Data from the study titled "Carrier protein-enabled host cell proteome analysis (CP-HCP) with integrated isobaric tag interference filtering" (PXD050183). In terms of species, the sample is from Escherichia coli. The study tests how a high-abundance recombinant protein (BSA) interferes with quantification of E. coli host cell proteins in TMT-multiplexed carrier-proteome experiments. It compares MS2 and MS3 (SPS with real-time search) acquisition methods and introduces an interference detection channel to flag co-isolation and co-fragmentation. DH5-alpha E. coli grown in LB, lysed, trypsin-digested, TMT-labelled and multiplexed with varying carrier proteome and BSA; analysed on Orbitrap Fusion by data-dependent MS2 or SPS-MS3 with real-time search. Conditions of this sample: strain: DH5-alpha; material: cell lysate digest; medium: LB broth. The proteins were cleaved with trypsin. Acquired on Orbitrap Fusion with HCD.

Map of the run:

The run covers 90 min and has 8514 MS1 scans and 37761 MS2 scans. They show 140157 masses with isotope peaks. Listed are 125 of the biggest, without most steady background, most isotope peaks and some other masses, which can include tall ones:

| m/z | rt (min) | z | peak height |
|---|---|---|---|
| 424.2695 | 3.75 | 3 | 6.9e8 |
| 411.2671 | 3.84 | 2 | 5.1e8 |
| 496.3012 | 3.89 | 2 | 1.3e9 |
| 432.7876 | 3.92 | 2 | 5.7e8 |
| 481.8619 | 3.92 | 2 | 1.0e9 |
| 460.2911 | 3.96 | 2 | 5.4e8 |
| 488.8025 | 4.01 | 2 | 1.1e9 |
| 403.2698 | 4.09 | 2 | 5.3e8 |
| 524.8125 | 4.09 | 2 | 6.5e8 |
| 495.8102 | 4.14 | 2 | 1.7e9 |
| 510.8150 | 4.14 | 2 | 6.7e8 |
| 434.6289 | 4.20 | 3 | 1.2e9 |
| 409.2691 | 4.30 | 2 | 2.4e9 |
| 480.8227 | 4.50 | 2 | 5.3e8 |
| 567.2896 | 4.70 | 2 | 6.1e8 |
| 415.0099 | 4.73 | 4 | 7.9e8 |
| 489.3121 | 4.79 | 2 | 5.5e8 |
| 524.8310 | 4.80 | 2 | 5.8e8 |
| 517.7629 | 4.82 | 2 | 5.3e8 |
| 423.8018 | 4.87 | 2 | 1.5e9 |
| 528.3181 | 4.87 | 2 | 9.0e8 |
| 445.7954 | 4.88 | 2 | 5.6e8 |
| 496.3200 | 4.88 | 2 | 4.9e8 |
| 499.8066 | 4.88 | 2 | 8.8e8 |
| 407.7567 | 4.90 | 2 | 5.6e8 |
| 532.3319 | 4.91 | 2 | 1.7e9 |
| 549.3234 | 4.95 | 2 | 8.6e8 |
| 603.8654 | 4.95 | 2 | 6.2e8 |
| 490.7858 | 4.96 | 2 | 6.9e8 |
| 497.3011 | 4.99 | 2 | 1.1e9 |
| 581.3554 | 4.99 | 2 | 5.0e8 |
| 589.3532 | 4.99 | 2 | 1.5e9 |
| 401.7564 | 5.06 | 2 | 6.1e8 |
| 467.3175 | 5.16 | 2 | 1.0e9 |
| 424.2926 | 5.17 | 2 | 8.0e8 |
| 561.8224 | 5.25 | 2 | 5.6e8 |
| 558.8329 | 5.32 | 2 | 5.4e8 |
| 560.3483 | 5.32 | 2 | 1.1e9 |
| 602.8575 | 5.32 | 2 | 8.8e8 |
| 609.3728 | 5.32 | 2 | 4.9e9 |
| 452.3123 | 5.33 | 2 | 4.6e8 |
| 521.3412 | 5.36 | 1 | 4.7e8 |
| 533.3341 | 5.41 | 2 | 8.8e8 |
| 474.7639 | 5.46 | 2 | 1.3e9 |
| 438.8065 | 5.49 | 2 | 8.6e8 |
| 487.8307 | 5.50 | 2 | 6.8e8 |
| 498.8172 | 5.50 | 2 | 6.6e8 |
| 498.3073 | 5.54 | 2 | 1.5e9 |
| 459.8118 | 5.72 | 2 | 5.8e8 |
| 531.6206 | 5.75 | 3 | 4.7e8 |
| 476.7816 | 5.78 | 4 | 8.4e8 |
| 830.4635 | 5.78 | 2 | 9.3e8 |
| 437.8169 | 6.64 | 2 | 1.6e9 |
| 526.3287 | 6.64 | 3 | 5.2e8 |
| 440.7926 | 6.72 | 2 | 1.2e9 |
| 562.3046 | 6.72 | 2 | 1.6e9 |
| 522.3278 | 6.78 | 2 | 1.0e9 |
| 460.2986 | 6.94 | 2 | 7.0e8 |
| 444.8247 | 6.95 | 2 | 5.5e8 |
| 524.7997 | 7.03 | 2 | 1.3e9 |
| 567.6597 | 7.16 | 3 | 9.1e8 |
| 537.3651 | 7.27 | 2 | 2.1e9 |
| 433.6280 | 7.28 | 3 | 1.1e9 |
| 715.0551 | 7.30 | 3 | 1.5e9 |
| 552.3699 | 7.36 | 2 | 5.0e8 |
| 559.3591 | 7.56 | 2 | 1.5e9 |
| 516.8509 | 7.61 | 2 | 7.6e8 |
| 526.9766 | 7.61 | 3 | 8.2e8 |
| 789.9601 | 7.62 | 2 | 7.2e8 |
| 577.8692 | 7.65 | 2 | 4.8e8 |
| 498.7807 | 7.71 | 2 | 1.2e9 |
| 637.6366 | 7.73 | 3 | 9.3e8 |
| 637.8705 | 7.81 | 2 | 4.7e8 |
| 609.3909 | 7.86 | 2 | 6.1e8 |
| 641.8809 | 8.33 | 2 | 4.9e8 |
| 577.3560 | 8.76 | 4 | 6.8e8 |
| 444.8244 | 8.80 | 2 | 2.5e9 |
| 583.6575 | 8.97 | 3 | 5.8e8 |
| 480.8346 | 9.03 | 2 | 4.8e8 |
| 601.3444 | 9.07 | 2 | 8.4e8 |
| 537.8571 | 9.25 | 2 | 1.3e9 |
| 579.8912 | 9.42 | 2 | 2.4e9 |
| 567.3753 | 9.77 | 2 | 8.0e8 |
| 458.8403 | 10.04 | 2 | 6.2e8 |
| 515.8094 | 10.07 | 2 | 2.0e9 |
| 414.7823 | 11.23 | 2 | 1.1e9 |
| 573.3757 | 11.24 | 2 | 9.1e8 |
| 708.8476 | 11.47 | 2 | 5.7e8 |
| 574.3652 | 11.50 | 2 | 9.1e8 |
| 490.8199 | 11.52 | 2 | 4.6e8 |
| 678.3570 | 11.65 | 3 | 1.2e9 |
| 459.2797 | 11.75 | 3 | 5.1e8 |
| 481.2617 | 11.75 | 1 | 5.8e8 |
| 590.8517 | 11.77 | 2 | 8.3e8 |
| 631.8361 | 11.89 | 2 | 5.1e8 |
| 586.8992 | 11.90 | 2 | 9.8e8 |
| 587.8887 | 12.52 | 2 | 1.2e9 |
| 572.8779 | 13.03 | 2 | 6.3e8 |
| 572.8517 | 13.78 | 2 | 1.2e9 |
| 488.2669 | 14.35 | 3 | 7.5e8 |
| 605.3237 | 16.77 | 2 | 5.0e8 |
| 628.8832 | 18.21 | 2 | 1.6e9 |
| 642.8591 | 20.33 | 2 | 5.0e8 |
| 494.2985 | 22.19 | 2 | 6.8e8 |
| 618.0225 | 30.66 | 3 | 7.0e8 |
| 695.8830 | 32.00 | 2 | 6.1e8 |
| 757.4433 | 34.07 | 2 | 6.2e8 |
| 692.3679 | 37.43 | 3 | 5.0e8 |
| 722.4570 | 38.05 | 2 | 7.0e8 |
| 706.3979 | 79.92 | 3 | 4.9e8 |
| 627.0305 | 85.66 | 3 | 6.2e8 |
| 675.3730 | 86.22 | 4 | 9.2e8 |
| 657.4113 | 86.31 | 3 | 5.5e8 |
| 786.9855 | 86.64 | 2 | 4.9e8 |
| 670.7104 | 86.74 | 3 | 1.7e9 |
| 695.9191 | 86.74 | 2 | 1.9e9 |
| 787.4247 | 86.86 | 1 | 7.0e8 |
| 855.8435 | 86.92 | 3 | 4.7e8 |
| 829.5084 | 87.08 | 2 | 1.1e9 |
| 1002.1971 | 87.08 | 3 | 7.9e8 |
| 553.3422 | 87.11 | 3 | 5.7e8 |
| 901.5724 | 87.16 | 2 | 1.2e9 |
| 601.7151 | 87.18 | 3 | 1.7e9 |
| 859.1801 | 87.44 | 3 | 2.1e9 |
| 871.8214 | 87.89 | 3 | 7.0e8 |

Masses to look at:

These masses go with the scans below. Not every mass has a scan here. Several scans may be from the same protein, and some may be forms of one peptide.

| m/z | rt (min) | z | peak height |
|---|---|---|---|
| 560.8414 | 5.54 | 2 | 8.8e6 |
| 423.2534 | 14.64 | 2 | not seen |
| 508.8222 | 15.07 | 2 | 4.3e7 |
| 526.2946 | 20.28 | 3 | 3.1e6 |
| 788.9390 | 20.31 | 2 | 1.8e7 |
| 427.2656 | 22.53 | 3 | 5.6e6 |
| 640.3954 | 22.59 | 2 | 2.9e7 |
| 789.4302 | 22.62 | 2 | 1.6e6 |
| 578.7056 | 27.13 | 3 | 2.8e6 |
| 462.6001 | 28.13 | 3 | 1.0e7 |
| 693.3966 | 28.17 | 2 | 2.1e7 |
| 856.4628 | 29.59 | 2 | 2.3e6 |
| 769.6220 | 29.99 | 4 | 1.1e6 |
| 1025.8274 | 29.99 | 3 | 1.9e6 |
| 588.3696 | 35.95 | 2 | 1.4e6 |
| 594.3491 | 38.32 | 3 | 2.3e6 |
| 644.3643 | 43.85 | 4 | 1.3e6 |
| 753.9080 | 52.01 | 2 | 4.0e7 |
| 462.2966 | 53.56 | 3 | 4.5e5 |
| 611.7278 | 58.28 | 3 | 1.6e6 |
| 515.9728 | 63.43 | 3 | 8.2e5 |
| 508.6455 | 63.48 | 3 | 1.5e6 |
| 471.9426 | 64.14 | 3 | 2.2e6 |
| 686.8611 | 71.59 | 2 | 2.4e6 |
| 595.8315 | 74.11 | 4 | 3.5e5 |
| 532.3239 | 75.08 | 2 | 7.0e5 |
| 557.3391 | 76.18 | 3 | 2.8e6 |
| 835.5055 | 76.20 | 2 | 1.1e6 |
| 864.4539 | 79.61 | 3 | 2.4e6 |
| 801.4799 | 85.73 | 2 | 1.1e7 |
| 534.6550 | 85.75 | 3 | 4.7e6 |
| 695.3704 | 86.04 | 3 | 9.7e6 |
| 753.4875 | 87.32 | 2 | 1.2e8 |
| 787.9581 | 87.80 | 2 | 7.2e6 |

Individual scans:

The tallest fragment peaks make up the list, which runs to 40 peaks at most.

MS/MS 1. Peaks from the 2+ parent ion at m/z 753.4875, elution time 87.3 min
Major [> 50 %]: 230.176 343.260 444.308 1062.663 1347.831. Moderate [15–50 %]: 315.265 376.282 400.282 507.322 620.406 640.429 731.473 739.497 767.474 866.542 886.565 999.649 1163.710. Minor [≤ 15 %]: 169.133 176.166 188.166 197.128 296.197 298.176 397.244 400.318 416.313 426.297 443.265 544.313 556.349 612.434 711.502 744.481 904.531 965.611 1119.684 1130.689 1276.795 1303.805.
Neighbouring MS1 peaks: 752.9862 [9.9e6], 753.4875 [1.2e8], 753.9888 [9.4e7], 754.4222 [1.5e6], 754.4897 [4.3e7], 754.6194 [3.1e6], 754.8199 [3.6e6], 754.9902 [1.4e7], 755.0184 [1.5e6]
Candidate sequences:
- [+229.1629]-ITPVVFIMK[+229.1629]	very strong, 99%
Matched peaks: PV-CO internal = 169.133, PV internal = 197.128, PVV internal = 296.197, TPV internal = 298.176, a1 = 315.265, b1 = 343.260, y1 = 376.282, TPVV internal = 397.244, a2 = 416.313, b2-H2O = 426.297, PVVF internal = 443.265, b2 = 444.308, y2 = 507.322, PVVFI internal = 556.349, a4 = 612.434, y3 = 620.406, b4 = 640.429, a5 = 711.502, b5 = 739.497, parent-H2O 2+ = 744.481, y4 = 767.474, y5 = 866.542, b6 = 886.565, y6 = 965.611, b7 = 999.649, y7 = 1062.663, b8 = 1130.689, y8 = 1163.710

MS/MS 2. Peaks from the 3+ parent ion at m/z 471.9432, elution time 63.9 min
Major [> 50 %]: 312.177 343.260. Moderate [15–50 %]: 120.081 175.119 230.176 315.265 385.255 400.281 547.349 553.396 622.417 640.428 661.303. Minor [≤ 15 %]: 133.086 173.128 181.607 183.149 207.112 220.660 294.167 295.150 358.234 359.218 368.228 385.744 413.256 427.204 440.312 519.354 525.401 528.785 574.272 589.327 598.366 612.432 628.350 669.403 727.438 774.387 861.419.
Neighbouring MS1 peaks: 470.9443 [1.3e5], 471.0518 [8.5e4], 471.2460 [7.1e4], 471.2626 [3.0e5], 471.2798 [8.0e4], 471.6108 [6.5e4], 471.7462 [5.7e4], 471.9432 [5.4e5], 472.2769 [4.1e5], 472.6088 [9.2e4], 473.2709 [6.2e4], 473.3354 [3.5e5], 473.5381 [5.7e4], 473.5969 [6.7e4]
Candidate sequences:
- [+229.1629]-LPISLSFDHR	very strong, 99%
Matched peaks: imm. F = 120.081, y1 = 175.119, y2-H2O = 294.167, y2-NH3 = 295.150, y2 = 312.177, y3 = 427.204, y4 = 574.272, b4-H2O = 622.417, b4 = 640.428, y5 = 661.303, y6 = 774.387, y7 = 861.419

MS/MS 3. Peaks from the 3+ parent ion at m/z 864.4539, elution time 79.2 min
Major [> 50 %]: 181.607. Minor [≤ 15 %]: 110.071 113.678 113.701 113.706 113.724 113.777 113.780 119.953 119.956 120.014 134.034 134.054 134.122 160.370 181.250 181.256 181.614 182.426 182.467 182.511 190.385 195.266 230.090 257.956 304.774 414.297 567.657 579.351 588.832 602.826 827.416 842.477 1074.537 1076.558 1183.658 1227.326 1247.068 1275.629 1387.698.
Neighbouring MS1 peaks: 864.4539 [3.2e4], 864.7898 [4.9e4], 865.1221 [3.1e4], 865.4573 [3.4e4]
Candidate sequences:
- [+229.1629]-ALWNQPAGHLEADETLVEAAAR	weak, 60%
Matched peaks: imm. H = 110.071, b2 = 414.297, b9 2+ = 602.826, b5 = 842.477, y10 = 1074.537, y13 = 1387.698

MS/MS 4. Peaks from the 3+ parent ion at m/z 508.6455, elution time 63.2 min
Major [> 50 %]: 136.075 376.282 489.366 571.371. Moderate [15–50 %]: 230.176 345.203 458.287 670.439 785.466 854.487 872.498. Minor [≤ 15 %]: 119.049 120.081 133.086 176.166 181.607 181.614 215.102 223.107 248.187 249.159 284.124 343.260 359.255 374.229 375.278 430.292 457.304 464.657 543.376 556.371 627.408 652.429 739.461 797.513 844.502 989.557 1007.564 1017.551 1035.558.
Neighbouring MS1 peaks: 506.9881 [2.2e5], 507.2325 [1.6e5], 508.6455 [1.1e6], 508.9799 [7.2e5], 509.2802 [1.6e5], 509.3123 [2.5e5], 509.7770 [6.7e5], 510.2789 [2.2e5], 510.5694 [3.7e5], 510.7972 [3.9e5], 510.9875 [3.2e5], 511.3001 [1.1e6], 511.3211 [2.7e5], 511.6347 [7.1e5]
Candidate sequences:
- [+229.1629]-DLIVDSYIK[+229.1629]	very strong, 99%
Matched peaks: imm. Y = 136.075, VD internal = 215.102, b1 = 345.203, y1-NH3 = 359.255, y1 = 376.282, a2 = 430.292, b2 = 458.287, y2 = 489.366, a3 = 543.376, b3 = 571.371, y3 = 652.429, b4 = 670.439, y4 = 739.461, b5 = 785.466, a6 = 844.502, y5 = 854.487, b6 = 872.498, a7 = 1007.564, b7-H2O = 1017.551, b7 = 1035.558

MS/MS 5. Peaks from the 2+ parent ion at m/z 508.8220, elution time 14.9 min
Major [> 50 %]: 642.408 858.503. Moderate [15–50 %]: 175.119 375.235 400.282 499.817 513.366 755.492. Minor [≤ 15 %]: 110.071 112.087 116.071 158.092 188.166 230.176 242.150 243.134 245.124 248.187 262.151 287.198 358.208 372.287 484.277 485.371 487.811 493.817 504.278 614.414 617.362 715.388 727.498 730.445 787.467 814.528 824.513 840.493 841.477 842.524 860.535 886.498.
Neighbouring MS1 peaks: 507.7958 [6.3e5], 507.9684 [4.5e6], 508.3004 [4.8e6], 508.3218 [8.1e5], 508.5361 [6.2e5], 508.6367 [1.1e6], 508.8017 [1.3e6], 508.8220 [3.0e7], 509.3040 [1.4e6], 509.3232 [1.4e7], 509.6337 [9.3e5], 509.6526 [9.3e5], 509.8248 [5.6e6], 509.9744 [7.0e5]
Candidate sequences:
- [+229.1629]-GIIELSR	weak, 50%
- [+229.1629]-GILELSR	weak, 50%
Matched peaks (top candidate): imm. R-NH3 = 112.087, y1-NH3 = 158.092, y1 = 175.119, IE internal = 243.134, y2-NH3 = 245.124, y2 = 262.151, y3-NH3 = 358.208, a2 = 372.287, y3 = 375.235, b2 = 400.282, a3 = 485.371, parent-H2O 2+ = 499.817, y4 = 504.278, b3 = 513.366, y5 = 617.362, b4 = 642.408, y6 = 730.445, b5 = 755.492, a6 = 814.528, b6-H2O = 824.513, b6 = 842.524

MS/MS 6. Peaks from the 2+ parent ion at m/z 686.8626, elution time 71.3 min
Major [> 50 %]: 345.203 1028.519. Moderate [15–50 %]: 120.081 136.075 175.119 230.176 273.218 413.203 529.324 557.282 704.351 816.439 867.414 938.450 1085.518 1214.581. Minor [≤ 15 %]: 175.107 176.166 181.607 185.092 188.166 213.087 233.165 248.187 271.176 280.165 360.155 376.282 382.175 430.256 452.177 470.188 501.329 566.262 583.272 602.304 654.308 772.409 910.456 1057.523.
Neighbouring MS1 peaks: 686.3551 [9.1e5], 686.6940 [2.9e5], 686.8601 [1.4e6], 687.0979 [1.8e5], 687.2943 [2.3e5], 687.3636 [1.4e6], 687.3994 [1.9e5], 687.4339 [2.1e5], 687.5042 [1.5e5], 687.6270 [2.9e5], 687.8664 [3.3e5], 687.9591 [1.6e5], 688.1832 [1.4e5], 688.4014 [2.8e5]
Candidate sequences:
- [+229.1629]-DPDFYAFIR	very strong, 99%
Matched peaks: imm. F = 120.081, imm. Y = 136.075, y1 = 175.119, PD-CO internal = 185.092, PD internal = 213.087, y2-NH3 = 271.176, b1 = 345.203, PDF internal = 360.155, FYA internal = 382.175, b3 = 557.282, b4 = 704.351, y6 = 816.439, b5 = 867.414, a6 = 910.456, b6 = 938.450, y8 = 1028.519, a7 = 1057.523, b7 = 1085.518

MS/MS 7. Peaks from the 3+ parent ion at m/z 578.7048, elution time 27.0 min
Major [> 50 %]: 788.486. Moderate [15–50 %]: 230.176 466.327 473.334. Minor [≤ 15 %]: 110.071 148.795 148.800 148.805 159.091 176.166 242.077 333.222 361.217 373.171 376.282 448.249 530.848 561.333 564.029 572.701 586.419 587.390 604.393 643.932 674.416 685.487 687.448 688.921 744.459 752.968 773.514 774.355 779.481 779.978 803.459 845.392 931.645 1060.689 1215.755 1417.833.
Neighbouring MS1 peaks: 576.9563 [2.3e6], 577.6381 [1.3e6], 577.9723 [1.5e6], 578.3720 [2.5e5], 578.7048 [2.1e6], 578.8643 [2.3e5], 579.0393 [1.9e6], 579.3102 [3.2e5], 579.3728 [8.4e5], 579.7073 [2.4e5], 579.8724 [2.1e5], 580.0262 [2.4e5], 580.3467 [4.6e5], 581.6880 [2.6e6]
Candidate sequences:
- [+229.1629]-MSLLEPTK[+229.1629]K[+229.1629]	very strong, 99%
Matched peaks: a1 = 333.222, b1 = 361.217, y1 = 376.282, b2 = 448.249, y4 2+ = 466.327, y5 2+ = 530.848, b3 = 561.333, parent-H2O 3+ = 572.701, y6 2+ = 587.390, y7 2+ = 643.932, b4 = 674.416, y8 2+ = 687.448, b5 = 803.459, y4 = 931.645, y5 = 1060.689

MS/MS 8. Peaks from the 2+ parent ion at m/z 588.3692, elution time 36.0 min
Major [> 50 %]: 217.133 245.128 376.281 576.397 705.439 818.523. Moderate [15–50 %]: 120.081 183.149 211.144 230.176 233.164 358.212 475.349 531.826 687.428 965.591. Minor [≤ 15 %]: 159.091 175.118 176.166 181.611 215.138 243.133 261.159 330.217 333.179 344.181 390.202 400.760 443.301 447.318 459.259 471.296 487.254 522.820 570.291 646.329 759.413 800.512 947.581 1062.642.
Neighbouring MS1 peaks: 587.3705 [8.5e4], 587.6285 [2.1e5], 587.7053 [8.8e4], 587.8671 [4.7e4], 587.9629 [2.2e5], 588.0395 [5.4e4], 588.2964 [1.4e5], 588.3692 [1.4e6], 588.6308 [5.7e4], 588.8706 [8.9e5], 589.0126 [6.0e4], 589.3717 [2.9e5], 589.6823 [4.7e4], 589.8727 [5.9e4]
Candidate sequences:
- IPFIETVK[+229.1629]	very strong, 99%
Matched peaks: imm. F = 120.081, a2 = 183.149, b2 = 211.144, IE-CO internal = 215.138, PF-CO internal = 217.133, FI-CO internal = 233.164, IE internal = 243.133, PF internal = 245.128, FI internal = 261.159, a3 = 330.217, IET internal = 344.181, b3 = 358.212, y1 = 376.281, FIE internal = 390.202, y5-H2O 2+ = 400.760, a4 = 443.301, b4 = 471.296, y2 = 475.349, PFIE internal = 487.254, y7-H2O 2+ = 522.820, y7 2+ = 531.826, y3 = 576.397, y4-H2O = 687.428, y4 = 705.439, y5-H2O = 800.512, y5 = 818.523, y6-H2O = 947.581, y6 = 965.591, y7 = 1062.642

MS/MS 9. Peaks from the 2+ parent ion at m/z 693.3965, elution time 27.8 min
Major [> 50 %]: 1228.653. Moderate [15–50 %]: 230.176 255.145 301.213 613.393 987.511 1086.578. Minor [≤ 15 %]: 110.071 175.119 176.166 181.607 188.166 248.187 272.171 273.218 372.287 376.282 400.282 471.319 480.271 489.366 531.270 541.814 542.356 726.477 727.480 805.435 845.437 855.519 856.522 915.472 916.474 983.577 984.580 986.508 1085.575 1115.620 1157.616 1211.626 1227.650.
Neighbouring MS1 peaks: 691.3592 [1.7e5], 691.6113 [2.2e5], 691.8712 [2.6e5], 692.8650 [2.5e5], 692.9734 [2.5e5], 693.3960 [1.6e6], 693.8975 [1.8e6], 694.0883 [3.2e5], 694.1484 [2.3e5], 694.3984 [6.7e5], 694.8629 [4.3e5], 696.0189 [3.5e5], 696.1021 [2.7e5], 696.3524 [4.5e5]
Candidate sequences:
- [+229.1629]-AVAAALEQMPR	very strong, 99%
Matched peaks: y1 = 175.119, y2-NH3 = 255.145, y2 = 272.171, a1 = 273.218, b1 = 301.213, a2 = 372.287, b2 = 400.282, b3 = 471.319, y4 = 531.270, b4 = 542.356, b5 = 613.393, b6 = 726.477, b7 = 855.519, y8 = 915.472, b8 = 983.577, y9 = 986.508, y10 = 1085.575

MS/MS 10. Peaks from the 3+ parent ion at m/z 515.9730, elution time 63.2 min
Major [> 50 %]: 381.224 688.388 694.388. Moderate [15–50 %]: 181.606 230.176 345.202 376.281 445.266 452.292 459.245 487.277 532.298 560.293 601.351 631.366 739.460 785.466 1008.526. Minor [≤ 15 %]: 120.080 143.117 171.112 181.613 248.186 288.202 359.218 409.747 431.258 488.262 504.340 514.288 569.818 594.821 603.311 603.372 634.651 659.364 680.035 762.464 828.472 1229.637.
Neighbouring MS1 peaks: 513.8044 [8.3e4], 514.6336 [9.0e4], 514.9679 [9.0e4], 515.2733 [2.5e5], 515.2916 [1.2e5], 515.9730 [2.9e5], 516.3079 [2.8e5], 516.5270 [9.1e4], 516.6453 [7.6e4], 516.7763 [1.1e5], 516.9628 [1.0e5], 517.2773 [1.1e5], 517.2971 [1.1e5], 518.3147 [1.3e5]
Candidate sequences: unassigned

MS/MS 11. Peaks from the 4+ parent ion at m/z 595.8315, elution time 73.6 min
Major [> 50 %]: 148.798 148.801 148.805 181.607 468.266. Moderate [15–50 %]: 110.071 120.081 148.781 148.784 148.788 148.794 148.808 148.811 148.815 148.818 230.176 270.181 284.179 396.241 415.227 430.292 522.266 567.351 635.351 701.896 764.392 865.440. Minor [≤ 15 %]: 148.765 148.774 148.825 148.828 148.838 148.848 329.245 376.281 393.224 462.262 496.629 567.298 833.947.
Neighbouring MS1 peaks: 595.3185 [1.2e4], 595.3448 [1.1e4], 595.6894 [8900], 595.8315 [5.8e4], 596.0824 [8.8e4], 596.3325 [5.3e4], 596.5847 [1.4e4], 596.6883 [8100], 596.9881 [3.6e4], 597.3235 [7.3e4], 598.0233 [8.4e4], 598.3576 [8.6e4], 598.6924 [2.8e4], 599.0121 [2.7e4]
Candidate sequences:
- [+229.1629]-VTHFDK[+229.1629]TDITELEAFR	very strong, 99%
Matched peaks: imm. H = 110.071, imm. F = 120.081, b3 2+ = 284.179, b1 = 329.245, y3 = 393.224, b6 3+ = 396.241, b5 2+ = 415.227, b2 = 430.292, b8 3+ = 468.266, y4 = 522.266, b3 = 567.351, y5 = 635.351, b8 2+ = 701.896, y6 = 764.392, y12 2+ = 833.947, y7 = 865.440

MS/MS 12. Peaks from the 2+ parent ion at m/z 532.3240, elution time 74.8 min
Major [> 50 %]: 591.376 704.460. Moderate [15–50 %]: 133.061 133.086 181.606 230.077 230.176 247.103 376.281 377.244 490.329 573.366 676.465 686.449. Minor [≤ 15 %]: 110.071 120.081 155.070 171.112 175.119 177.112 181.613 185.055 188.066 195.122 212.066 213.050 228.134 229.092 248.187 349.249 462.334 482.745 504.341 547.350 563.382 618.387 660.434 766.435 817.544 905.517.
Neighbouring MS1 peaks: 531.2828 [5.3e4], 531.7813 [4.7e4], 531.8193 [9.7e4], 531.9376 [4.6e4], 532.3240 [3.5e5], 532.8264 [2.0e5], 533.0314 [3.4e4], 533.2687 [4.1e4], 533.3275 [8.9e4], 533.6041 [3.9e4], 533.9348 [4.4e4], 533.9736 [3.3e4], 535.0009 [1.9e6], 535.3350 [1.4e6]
Candidate sequences:
- [+229.1629]-FITIINN	very strong, 99%
Matched peaks: imm. F = 120.081, y1 = 133.061, IN internal = 228.134, y2-NH3 = 230.077, y2 = 247.103, a1 = 349.249, b1 = 377.244, a2 = 462.334, b2 = 490.329, a3 = 563.382, b3-H2O = 573.366, b3 = 591.376, a4 = 676.465, b4-H2O = 686.449, b4 = 704.460, b5 = 817.544

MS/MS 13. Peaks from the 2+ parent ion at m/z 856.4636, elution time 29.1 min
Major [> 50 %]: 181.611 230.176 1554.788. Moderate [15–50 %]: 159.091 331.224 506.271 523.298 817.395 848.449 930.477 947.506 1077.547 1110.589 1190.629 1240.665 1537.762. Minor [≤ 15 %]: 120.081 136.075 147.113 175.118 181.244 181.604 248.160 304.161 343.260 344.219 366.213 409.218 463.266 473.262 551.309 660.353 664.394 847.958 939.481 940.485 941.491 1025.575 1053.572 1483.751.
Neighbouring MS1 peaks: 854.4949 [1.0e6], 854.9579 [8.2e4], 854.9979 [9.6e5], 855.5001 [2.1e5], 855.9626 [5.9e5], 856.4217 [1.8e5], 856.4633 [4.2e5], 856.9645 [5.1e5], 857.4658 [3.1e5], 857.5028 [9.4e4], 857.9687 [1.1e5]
Candidate sequences: unidentified

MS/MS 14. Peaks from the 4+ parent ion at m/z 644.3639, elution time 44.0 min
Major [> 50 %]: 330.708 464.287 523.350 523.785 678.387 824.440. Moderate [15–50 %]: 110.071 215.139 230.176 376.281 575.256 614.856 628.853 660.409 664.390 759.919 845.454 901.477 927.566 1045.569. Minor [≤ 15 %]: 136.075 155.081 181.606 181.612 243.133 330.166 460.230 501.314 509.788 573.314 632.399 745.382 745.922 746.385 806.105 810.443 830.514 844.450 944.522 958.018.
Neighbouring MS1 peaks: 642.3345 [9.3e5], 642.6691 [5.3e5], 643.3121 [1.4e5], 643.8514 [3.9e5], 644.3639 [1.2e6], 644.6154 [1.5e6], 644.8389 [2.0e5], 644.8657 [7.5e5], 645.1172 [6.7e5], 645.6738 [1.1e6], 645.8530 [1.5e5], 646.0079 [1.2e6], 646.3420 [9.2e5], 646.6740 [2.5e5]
Candidate sequences:
- [+229.1629]-DDDNK[+229.1629]PLVYEPGLHFK[+229.1629]	very strong, 99%
Matched peaks: imm. H = 110.071, imm. Y = 136.075, PG internal = 155.081, y3 2+ = 330.708, y1 = 376.281, b2 = 460.230, y6 2+ = 464.287, y2 = 523.350, b5 2+ = 523.785, b3 = 575.256, b7 2+ = 628.853, y3 = 660.409, b8 2+ = 678.387, b9 2+ = 759.919, b10 2+ = 824.440, y5 = 830.514, b12 2+ = 901.477, y6 = 927.566, b13 2+ = 958.018

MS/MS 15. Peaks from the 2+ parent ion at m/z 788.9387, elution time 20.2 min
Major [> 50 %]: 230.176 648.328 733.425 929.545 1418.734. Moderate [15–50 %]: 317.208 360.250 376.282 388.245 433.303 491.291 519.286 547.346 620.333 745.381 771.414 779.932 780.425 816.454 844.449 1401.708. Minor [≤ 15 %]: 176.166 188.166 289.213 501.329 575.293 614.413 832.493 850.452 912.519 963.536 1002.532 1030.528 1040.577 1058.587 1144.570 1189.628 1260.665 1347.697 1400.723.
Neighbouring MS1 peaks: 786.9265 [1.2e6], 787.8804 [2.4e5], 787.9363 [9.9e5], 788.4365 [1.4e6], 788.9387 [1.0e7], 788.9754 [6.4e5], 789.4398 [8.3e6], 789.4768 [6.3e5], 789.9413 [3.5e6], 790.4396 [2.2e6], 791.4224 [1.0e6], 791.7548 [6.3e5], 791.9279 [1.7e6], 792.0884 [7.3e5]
Candidate sequences:
- [+229.1629]-SAMEPVWNGK[+229.1629]	very strong, 99%
Matched peaks: a1 = 289.213, b1 = 317.208, a2 = 360.250, y1 = 376.282, b2 = 388.245, y2 = 433.303, a3 = 491.291, b3 = 519.286, y3 = 547.346, a4 = 620.333, b4 = 648.328, y4 = 733.425, b5 = 745.381, parent-H2O 2+ = 779.932, parent-NH3 2+ = 780.425, a6 = 816.454, y5 = 832.493, b6 = 844.449, y6-NH3 = 912.519, y6 = 929.545, a7 = 1002.532, b7 = 1030.528, y7-H2O = 1040.577, y7 = 1058.587, b8 = 1144.570, y8 = 1189.628, y9 = 1260.665

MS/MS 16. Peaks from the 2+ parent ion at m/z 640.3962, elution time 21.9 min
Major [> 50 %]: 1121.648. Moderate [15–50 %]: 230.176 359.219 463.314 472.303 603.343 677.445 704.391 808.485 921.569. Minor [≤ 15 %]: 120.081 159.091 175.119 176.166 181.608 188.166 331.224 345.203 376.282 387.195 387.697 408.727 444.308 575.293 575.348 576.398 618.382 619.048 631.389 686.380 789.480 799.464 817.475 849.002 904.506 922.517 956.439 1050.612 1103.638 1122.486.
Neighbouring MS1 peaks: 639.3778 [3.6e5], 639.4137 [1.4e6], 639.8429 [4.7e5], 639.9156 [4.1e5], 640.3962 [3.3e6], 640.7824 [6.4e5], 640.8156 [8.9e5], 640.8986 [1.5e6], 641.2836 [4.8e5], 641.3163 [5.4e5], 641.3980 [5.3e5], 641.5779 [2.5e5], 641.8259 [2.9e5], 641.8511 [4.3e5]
Candidate sequences:
- [+229.1629]-ELMTISK[+229.1629]	very strong, 99%
Matched peaks: a1 = 331.224, b1 = 359.219, y1 = 376.282, a2 = 444.308, y2 = 463.314, b2 = 472.303, a3 = 575.348, y3 = 576.398, b3 = 603.343, parent-H2O 2+ = 631.389, y4 = 677.445, b4-H2O = 686.380, b4 = 704.391, a5 = 789.480, b5-H2O = 799.464, y5 = 808.485, b5 = 817.475, b6 = 904.506, y6 = 921.569

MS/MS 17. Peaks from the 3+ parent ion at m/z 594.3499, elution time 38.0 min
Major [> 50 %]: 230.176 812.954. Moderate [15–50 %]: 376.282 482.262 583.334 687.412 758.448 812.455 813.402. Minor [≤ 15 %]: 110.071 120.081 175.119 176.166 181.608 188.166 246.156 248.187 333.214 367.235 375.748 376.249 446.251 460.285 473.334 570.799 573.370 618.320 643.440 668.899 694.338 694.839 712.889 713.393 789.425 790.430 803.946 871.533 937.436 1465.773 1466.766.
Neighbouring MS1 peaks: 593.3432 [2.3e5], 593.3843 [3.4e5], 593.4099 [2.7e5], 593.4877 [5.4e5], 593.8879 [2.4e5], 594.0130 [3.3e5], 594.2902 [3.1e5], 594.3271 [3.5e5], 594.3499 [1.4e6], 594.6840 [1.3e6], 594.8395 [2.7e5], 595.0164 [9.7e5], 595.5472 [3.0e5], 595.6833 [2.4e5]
Candidate sequences:
- [+229.1629]-TDITELEAFRK[+229.1629]	strong, 90%
Matched peaks: imm. F = 120.081, y4-NH3 2+ = 367.235, y4 2+ = 375.748, y1 = 376.282, b2 = 446.251, b5 = 789.425, b5 iso1 = 790.430

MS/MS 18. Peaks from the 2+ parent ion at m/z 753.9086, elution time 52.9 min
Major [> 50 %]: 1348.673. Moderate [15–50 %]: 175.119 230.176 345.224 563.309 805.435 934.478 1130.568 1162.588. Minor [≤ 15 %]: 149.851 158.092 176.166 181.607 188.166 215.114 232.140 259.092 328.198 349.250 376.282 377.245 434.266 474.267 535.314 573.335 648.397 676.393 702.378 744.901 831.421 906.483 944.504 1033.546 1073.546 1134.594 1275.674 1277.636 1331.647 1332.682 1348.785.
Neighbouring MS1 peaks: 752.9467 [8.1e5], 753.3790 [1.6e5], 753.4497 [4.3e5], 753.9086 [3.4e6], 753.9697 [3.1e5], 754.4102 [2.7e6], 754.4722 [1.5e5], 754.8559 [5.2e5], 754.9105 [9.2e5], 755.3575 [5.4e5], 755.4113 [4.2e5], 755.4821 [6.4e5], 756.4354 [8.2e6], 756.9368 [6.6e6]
Candidate sequences:
- [+229.1629]-FGEIEEVELGR	very strong, 99%
Matched peaks: y1-NH3 = 158.092, y1 = 175.119, y2-NH3 = 215.114, y2 = 232.140, EE internal = 259.092, y3-NH3 = 328.198, y3 = 345.224, a1 = 349.250, b1 = 377.245, b2 = 434.266, y4 = 474.267, a3 = 535.314, b3 = 563.309, y5 = 573.335, b4 = 676.393, y6 = 702.378, parent-H2O 2+ = 744.901, b5 = 805.435, y7 = 831.421, a6 = 906.483, b6 = 934.478, y8 = 944.504, b7 = 1033.546, y9 = 1073.546, y10 = 1130.568, a8 = 1134.594, b8 = 1162.588, b9 = 1275.674, b10 = 1332.682

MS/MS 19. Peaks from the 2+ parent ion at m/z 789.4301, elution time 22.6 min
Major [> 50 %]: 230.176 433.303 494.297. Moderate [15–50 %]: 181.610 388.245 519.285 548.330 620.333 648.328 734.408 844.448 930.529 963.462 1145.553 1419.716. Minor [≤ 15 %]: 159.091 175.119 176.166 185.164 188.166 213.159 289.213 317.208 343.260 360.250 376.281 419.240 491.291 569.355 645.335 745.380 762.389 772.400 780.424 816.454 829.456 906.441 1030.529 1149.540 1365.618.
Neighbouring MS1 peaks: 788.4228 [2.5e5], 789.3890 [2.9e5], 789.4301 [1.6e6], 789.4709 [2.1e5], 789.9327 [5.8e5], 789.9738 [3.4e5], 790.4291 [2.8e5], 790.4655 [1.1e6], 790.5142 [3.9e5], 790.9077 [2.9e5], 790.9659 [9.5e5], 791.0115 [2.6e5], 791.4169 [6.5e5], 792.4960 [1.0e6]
Compared with scan 15, this peptide measures about 0.98 Da heavier. Recurring here: scan 15's b2, b3, b4, b5, b6, b7, y1 and y2. Moved by the same mass: scan 15's b8 to 1145.553, y3 to 548.330, y4 to 734.408, y6 to 930.529.
Candidate sequences:
- [+229.1629]-SAMEPVWN[+0.9840]GK[+229.1629]	very strong, 99%
Matched peaks: imm. W = 159.091, a1 = 289.213, b1 = 317.208, a2 = 360.250, y1 = 376.281, b2 = 388.245, y2 = 433.303, a3 = 491.291, b3 = 519.285, y3 = 548.330, a4 = 620.333, b4 = 648.328, y4 = 734.408, b5 = 745.380, parent-H2O 2+ = 780.424, y5-NH3 = 816.454, b6 = 844.448, y6 = 930.529, b7 = 1030.529, b8 = 1145.553

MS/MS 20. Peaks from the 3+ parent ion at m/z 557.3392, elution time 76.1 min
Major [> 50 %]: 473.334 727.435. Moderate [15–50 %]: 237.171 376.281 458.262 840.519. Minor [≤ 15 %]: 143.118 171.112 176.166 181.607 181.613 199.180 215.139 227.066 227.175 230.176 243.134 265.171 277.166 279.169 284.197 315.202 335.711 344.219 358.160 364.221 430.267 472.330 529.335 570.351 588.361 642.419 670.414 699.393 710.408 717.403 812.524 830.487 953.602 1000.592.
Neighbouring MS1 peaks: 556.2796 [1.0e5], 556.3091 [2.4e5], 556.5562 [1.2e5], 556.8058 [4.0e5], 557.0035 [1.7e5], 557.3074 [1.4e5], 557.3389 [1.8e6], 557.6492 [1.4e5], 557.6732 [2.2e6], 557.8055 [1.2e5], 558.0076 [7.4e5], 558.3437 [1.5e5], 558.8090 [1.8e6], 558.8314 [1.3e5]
Candidate sequences:
- [+229.1629]-NNVIGLLEDPK[+229.1629]	very strong, 99%
Matched peaks: IG-CO internal = 143.118, IG internal = 171.112, LL-CO internal = 199.180, LE-CO internal = 215.139, LL internal = 227.175, y2 2+ = 237.171, LE internal = 243.134, IGL internal = 284.197, b1 = 344.219, y1 = 376.281, a2 = 430.267, b2 = 458.262, y2 = 473.334, a3 = 529.335, y3-H2O = 570.351, y3 = 588.361, a4 = 642.419, b4 = 670.414, y4-H2O = 699.393, b5-NH3 = 710.408, y4 = 717.403, b5 = 727.435, a6 = 812.524, y5 = 830.487, b6 = 840.519, b7 = 953.602, y7 = 1000.592

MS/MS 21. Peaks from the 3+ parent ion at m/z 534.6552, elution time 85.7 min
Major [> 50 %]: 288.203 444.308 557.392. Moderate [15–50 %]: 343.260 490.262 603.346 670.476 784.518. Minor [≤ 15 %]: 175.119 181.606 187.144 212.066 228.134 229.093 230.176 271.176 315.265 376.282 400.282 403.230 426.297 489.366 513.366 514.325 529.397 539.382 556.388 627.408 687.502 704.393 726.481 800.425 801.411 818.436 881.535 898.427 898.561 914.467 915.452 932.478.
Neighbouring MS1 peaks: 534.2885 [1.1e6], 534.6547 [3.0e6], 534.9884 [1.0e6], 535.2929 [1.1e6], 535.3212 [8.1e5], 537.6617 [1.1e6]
Candidate sequences:
- [+229.1629]-ITIINNTLSDIR	very strong, 99%
Matched peaks: y1 = 175.119, IN internal = 228.134, NN internal = 229.093, y2-NH3 = 271.176, y2 = 288.203, y3 = 403.230, y4 = 490.262, y5 = 603.346, b4 = 670.476, y6 = 704.393, b5 = 784.518, y7-H2O = 800.425, y7-NH3 = 801.411, y7 = 818.436, b6-NH3 = 881.535, b6 = 898.561, y8-H2O = 914.467, y8-NH3 = 915.452, y8 = 932.478

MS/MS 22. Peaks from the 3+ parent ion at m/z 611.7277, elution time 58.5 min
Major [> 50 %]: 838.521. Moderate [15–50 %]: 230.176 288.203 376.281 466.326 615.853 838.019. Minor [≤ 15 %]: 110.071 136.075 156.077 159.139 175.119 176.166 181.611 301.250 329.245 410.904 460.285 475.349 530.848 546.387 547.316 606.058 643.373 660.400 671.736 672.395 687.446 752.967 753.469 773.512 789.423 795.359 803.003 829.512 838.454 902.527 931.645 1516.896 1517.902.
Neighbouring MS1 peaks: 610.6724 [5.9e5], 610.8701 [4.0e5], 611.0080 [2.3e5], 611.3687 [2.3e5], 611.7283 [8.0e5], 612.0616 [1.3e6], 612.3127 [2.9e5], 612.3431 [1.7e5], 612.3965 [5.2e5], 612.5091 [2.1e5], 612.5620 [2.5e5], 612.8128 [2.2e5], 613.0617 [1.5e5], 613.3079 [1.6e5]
Relative to scan 7, the neutral mass is about 99.07 Da heavier. Shared peaks include scan 7's y1, y4, y4 2+, y5 2+ and y8 2+. Moved by the same mass: that scan's b1 to 460.285 (b2 here), b2 to 547.316 (b3 here), b3 to 660.400 (b4 here), b5 to 902.527 (b6 here).
Candidate sequences:
- [+229.1629]-VMSLLEPTK[+229.1629]K[+229.1629]	very strong, 99%
Matched peaks: a1 = 301.250, b1 = 329.245, y1 = 376.281, b2 = 460.285, y4 2+ = 466.326, y5 2+ = 530.848, b3 = 547.316, parent-NH3 3+ = 606.058, b4 = 660.400, y8 2+ = 687.446, y9 2+ = 752.967, y9 2+ iso1 = 753.469, b6 = 902.527, y4 = 931.645

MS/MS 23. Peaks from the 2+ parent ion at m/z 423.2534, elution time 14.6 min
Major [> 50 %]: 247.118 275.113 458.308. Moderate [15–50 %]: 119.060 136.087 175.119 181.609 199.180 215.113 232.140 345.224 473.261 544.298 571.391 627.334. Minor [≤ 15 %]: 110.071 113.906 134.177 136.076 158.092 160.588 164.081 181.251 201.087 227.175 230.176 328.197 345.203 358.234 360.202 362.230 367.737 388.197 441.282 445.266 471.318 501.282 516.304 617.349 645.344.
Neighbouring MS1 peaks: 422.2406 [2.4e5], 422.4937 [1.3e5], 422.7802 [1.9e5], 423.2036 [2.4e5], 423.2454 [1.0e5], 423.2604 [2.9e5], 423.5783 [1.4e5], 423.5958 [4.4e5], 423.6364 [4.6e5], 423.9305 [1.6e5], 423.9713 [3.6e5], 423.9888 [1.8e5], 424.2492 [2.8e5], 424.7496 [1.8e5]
Candidate sequences:
- [+42.0106]-MTLLAVR	very strong, 98%
Matched peaks: y1-NH3 = 158.092, y1 = 175.119, y3-NH3 = 328.197, y3 = 345.224, y4-NH3 = 441.282, y4 = 458.308, y5 = 571.391

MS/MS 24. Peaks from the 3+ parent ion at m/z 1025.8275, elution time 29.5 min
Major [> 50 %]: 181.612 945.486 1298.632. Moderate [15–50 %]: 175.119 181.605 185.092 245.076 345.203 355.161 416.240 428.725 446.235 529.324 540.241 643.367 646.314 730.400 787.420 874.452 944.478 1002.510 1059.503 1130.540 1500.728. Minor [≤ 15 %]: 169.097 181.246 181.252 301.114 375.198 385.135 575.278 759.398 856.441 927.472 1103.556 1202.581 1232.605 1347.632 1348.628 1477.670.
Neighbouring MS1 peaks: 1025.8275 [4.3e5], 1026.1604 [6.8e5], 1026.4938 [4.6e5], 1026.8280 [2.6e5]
Candidate sequences:
- [+229.1629]-DALNSGSAGTEDEVTTPAADNAIAEAAER	very strong, 99%
Matched peaks: PA internal = 169.097, y1 = 175.119, ED internal = 245.076, ADN internal = 301.114, b1 = 345.203, PAAD internal = 355.161, y3 = 375.198, b2 = 416.240, y4 = 446.235, b3 = 529.324, PAADNA internal = 540.241, y5 = 575.278, b4 = 643.367, y6 = 646.314, b5 = 730.400, y7 = 759.398, b6 = 787.420, b7-H2O = 856.441, b7 = 874.452, b8-H2O = 927.472, y9 = 944.478, b8 = 945.486, b9 = 1002.510, y10 = 1059.503, b10 = 1103.556, y11 = 1130.540, b11 = 1232.605, y13 = 1298.632, b12 = 1347.632, b12 iso1 = 1348.628, y15 = 1500.728

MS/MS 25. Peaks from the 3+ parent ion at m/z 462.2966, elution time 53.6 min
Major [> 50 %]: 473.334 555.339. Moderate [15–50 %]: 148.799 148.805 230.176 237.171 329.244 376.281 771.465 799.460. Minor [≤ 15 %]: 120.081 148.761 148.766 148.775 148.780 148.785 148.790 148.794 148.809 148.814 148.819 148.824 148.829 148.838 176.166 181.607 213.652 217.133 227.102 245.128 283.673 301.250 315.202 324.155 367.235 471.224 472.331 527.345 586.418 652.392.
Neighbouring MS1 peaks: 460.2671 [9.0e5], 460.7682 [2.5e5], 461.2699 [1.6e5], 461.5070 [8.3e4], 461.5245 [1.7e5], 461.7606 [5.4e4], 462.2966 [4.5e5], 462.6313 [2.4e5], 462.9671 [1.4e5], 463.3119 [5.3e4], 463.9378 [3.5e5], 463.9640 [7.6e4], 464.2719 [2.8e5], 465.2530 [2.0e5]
Candidate sequences:
- [+229.1629]-VPEPFIPK[+229.1629]	very strong, 99%
Matched peaks: imm. F = 120.081, y2 2+ = 237.171, a1 = 301.250, b1 = 329.244, y1 = 376.281, y2 = 473.334, a3 = 527.345, b3 = 555.339, y3 = 586.418, b4 = 652.392, a5 = 771.465, b5 = 799.460

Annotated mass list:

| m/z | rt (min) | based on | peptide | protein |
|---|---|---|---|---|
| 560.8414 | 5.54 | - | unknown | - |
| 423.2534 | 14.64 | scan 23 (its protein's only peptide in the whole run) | [+42.0106]-MTLLAVR | Ferric enterobactin transport ATP-binding protein (Q8X585) (rests on one peptide) |
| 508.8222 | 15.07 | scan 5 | [+229.1629]-GIIELSR (I or L uncertain) | aceF (or a close relative) |
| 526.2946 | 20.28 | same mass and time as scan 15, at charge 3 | [+229.1629]-SAMEPVWNGK[+229.1629] | aceF |
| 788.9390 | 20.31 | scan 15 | [+229.1629]-SAMEPVWNGK[+229.1629] | aceF |
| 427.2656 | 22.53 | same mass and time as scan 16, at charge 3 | [+229.1629]-ELMTISK[+229.1629] | aceF |
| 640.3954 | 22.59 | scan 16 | [+229.1629]-ELMTISK[+229.1629] | aceF |
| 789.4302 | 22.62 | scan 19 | [+229.1629]-SAMEPVWN[+0.9840]GK[+229.1629] | aceF |
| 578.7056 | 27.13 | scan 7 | [+229.1629]-MSLLEPTK[+229.1629]K[+229.1629] | trpS |
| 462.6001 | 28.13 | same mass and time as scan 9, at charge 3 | [+229.1629]-AVAAALEQMPR | aceF |
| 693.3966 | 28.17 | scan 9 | [+229.1629]-AVAAALEQMPR | aceF |
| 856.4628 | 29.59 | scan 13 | unknown | - |
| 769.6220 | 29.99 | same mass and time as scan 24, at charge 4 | [+229.1629]-DALNSGSAGTEDEVTTPAADNAIAEAAER | hflC |
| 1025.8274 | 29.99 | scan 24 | [+229.1629]-DALNSGSAGTEDEVTTPAADNAIAEAAER | hflC |
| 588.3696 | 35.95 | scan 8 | IPFIETVK[+229.1629] | hflC |
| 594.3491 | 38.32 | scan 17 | [+229.1629]-TDITELEAFRK[+229.1629] | aceF |
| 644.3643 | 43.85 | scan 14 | [+229.1629]-DDDNK[+229.1629]PLVYEPGLHFK[+229.1629] | hflC |
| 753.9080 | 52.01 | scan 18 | [+229.1629]-FGEIEEVELGR | aceF |
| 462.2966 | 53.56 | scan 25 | [+229.1629]-VPEPFIPK[+229.1629] | trpS |
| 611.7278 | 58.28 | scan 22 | [+229.1629]-VMSLLEPTK[+229.1629]K[+229.1629] | trpS |
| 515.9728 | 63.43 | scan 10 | unknown | - |
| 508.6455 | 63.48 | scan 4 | [+229.1629]-DLIVDSYIK[+229.1629] | hflC |
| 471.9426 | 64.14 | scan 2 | [+229.1629]-LPISLSFDHR | aceF |
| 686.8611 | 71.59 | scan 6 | [+229.1629]-DPDFYAFIR | hflC |
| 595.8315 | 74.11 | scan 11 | [+229.1629]-VTHFDK[+229.1629]TDITELEAFR | aceF |
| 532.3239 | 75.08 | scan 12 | [+229.1629]-FITIINN | aceF |
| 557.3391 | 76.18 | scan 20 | [+229.1629]-NNVIGLLEDPK[+229.1629] | trpS |
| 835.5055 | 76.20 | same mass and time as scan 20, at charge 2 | [+229.1629]-NNVIGLLEDPK[+229.1629] | trpS |
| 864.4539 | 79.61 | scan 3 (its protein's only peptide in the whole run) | [+229.1629]-ALWNQPAGHLEADETLVEAAAR (uncertain) | nudJ, if the peptide is right (rests on one peptide) |
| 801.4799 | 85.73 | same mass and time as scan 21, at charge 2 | [+229.1629]-ITIINNTLSDIR | aceF |
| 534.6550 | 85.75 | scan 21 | [+229.1629]-ITIINNTLSDIR | aceF |
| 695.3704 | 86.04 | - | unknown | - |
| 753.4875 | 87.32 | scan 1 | [+229.1629]-ITPVVFIMK[+229.1629] | aceF |
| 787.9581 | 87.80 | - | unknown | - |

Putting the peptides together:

- Scans 1, 2, 5, 9, 11, 12, 15, 16, 17, 18, 19 and 21: 11 peptides of Dihydrolipoyllysine-residue acetyltransferase component of pyruvate dehydrogenase complex (aceF, P06959). These scans cover residues 397-407, 426-442, 457-476, 518-531, 578-587, 595-604 and 614-626 of its 630 residues. 1 of the peptides could also come from a close relative.
- Scans 4, 6, 8, 14 and 24: 5 peptides of Modulator of FtsH protease HflC (hflC, P0ABC5). These scans cover residues 40-63, 86-94, 153-181 and 290-298 of its 334 residues.
- Scans 7, 20, 22 and 25: 4 peptides of Tryptophan--tRNA ligase (trpS, P67589). These scans cover residues 174-181, 186-195 and 204-214 of its 334 residues.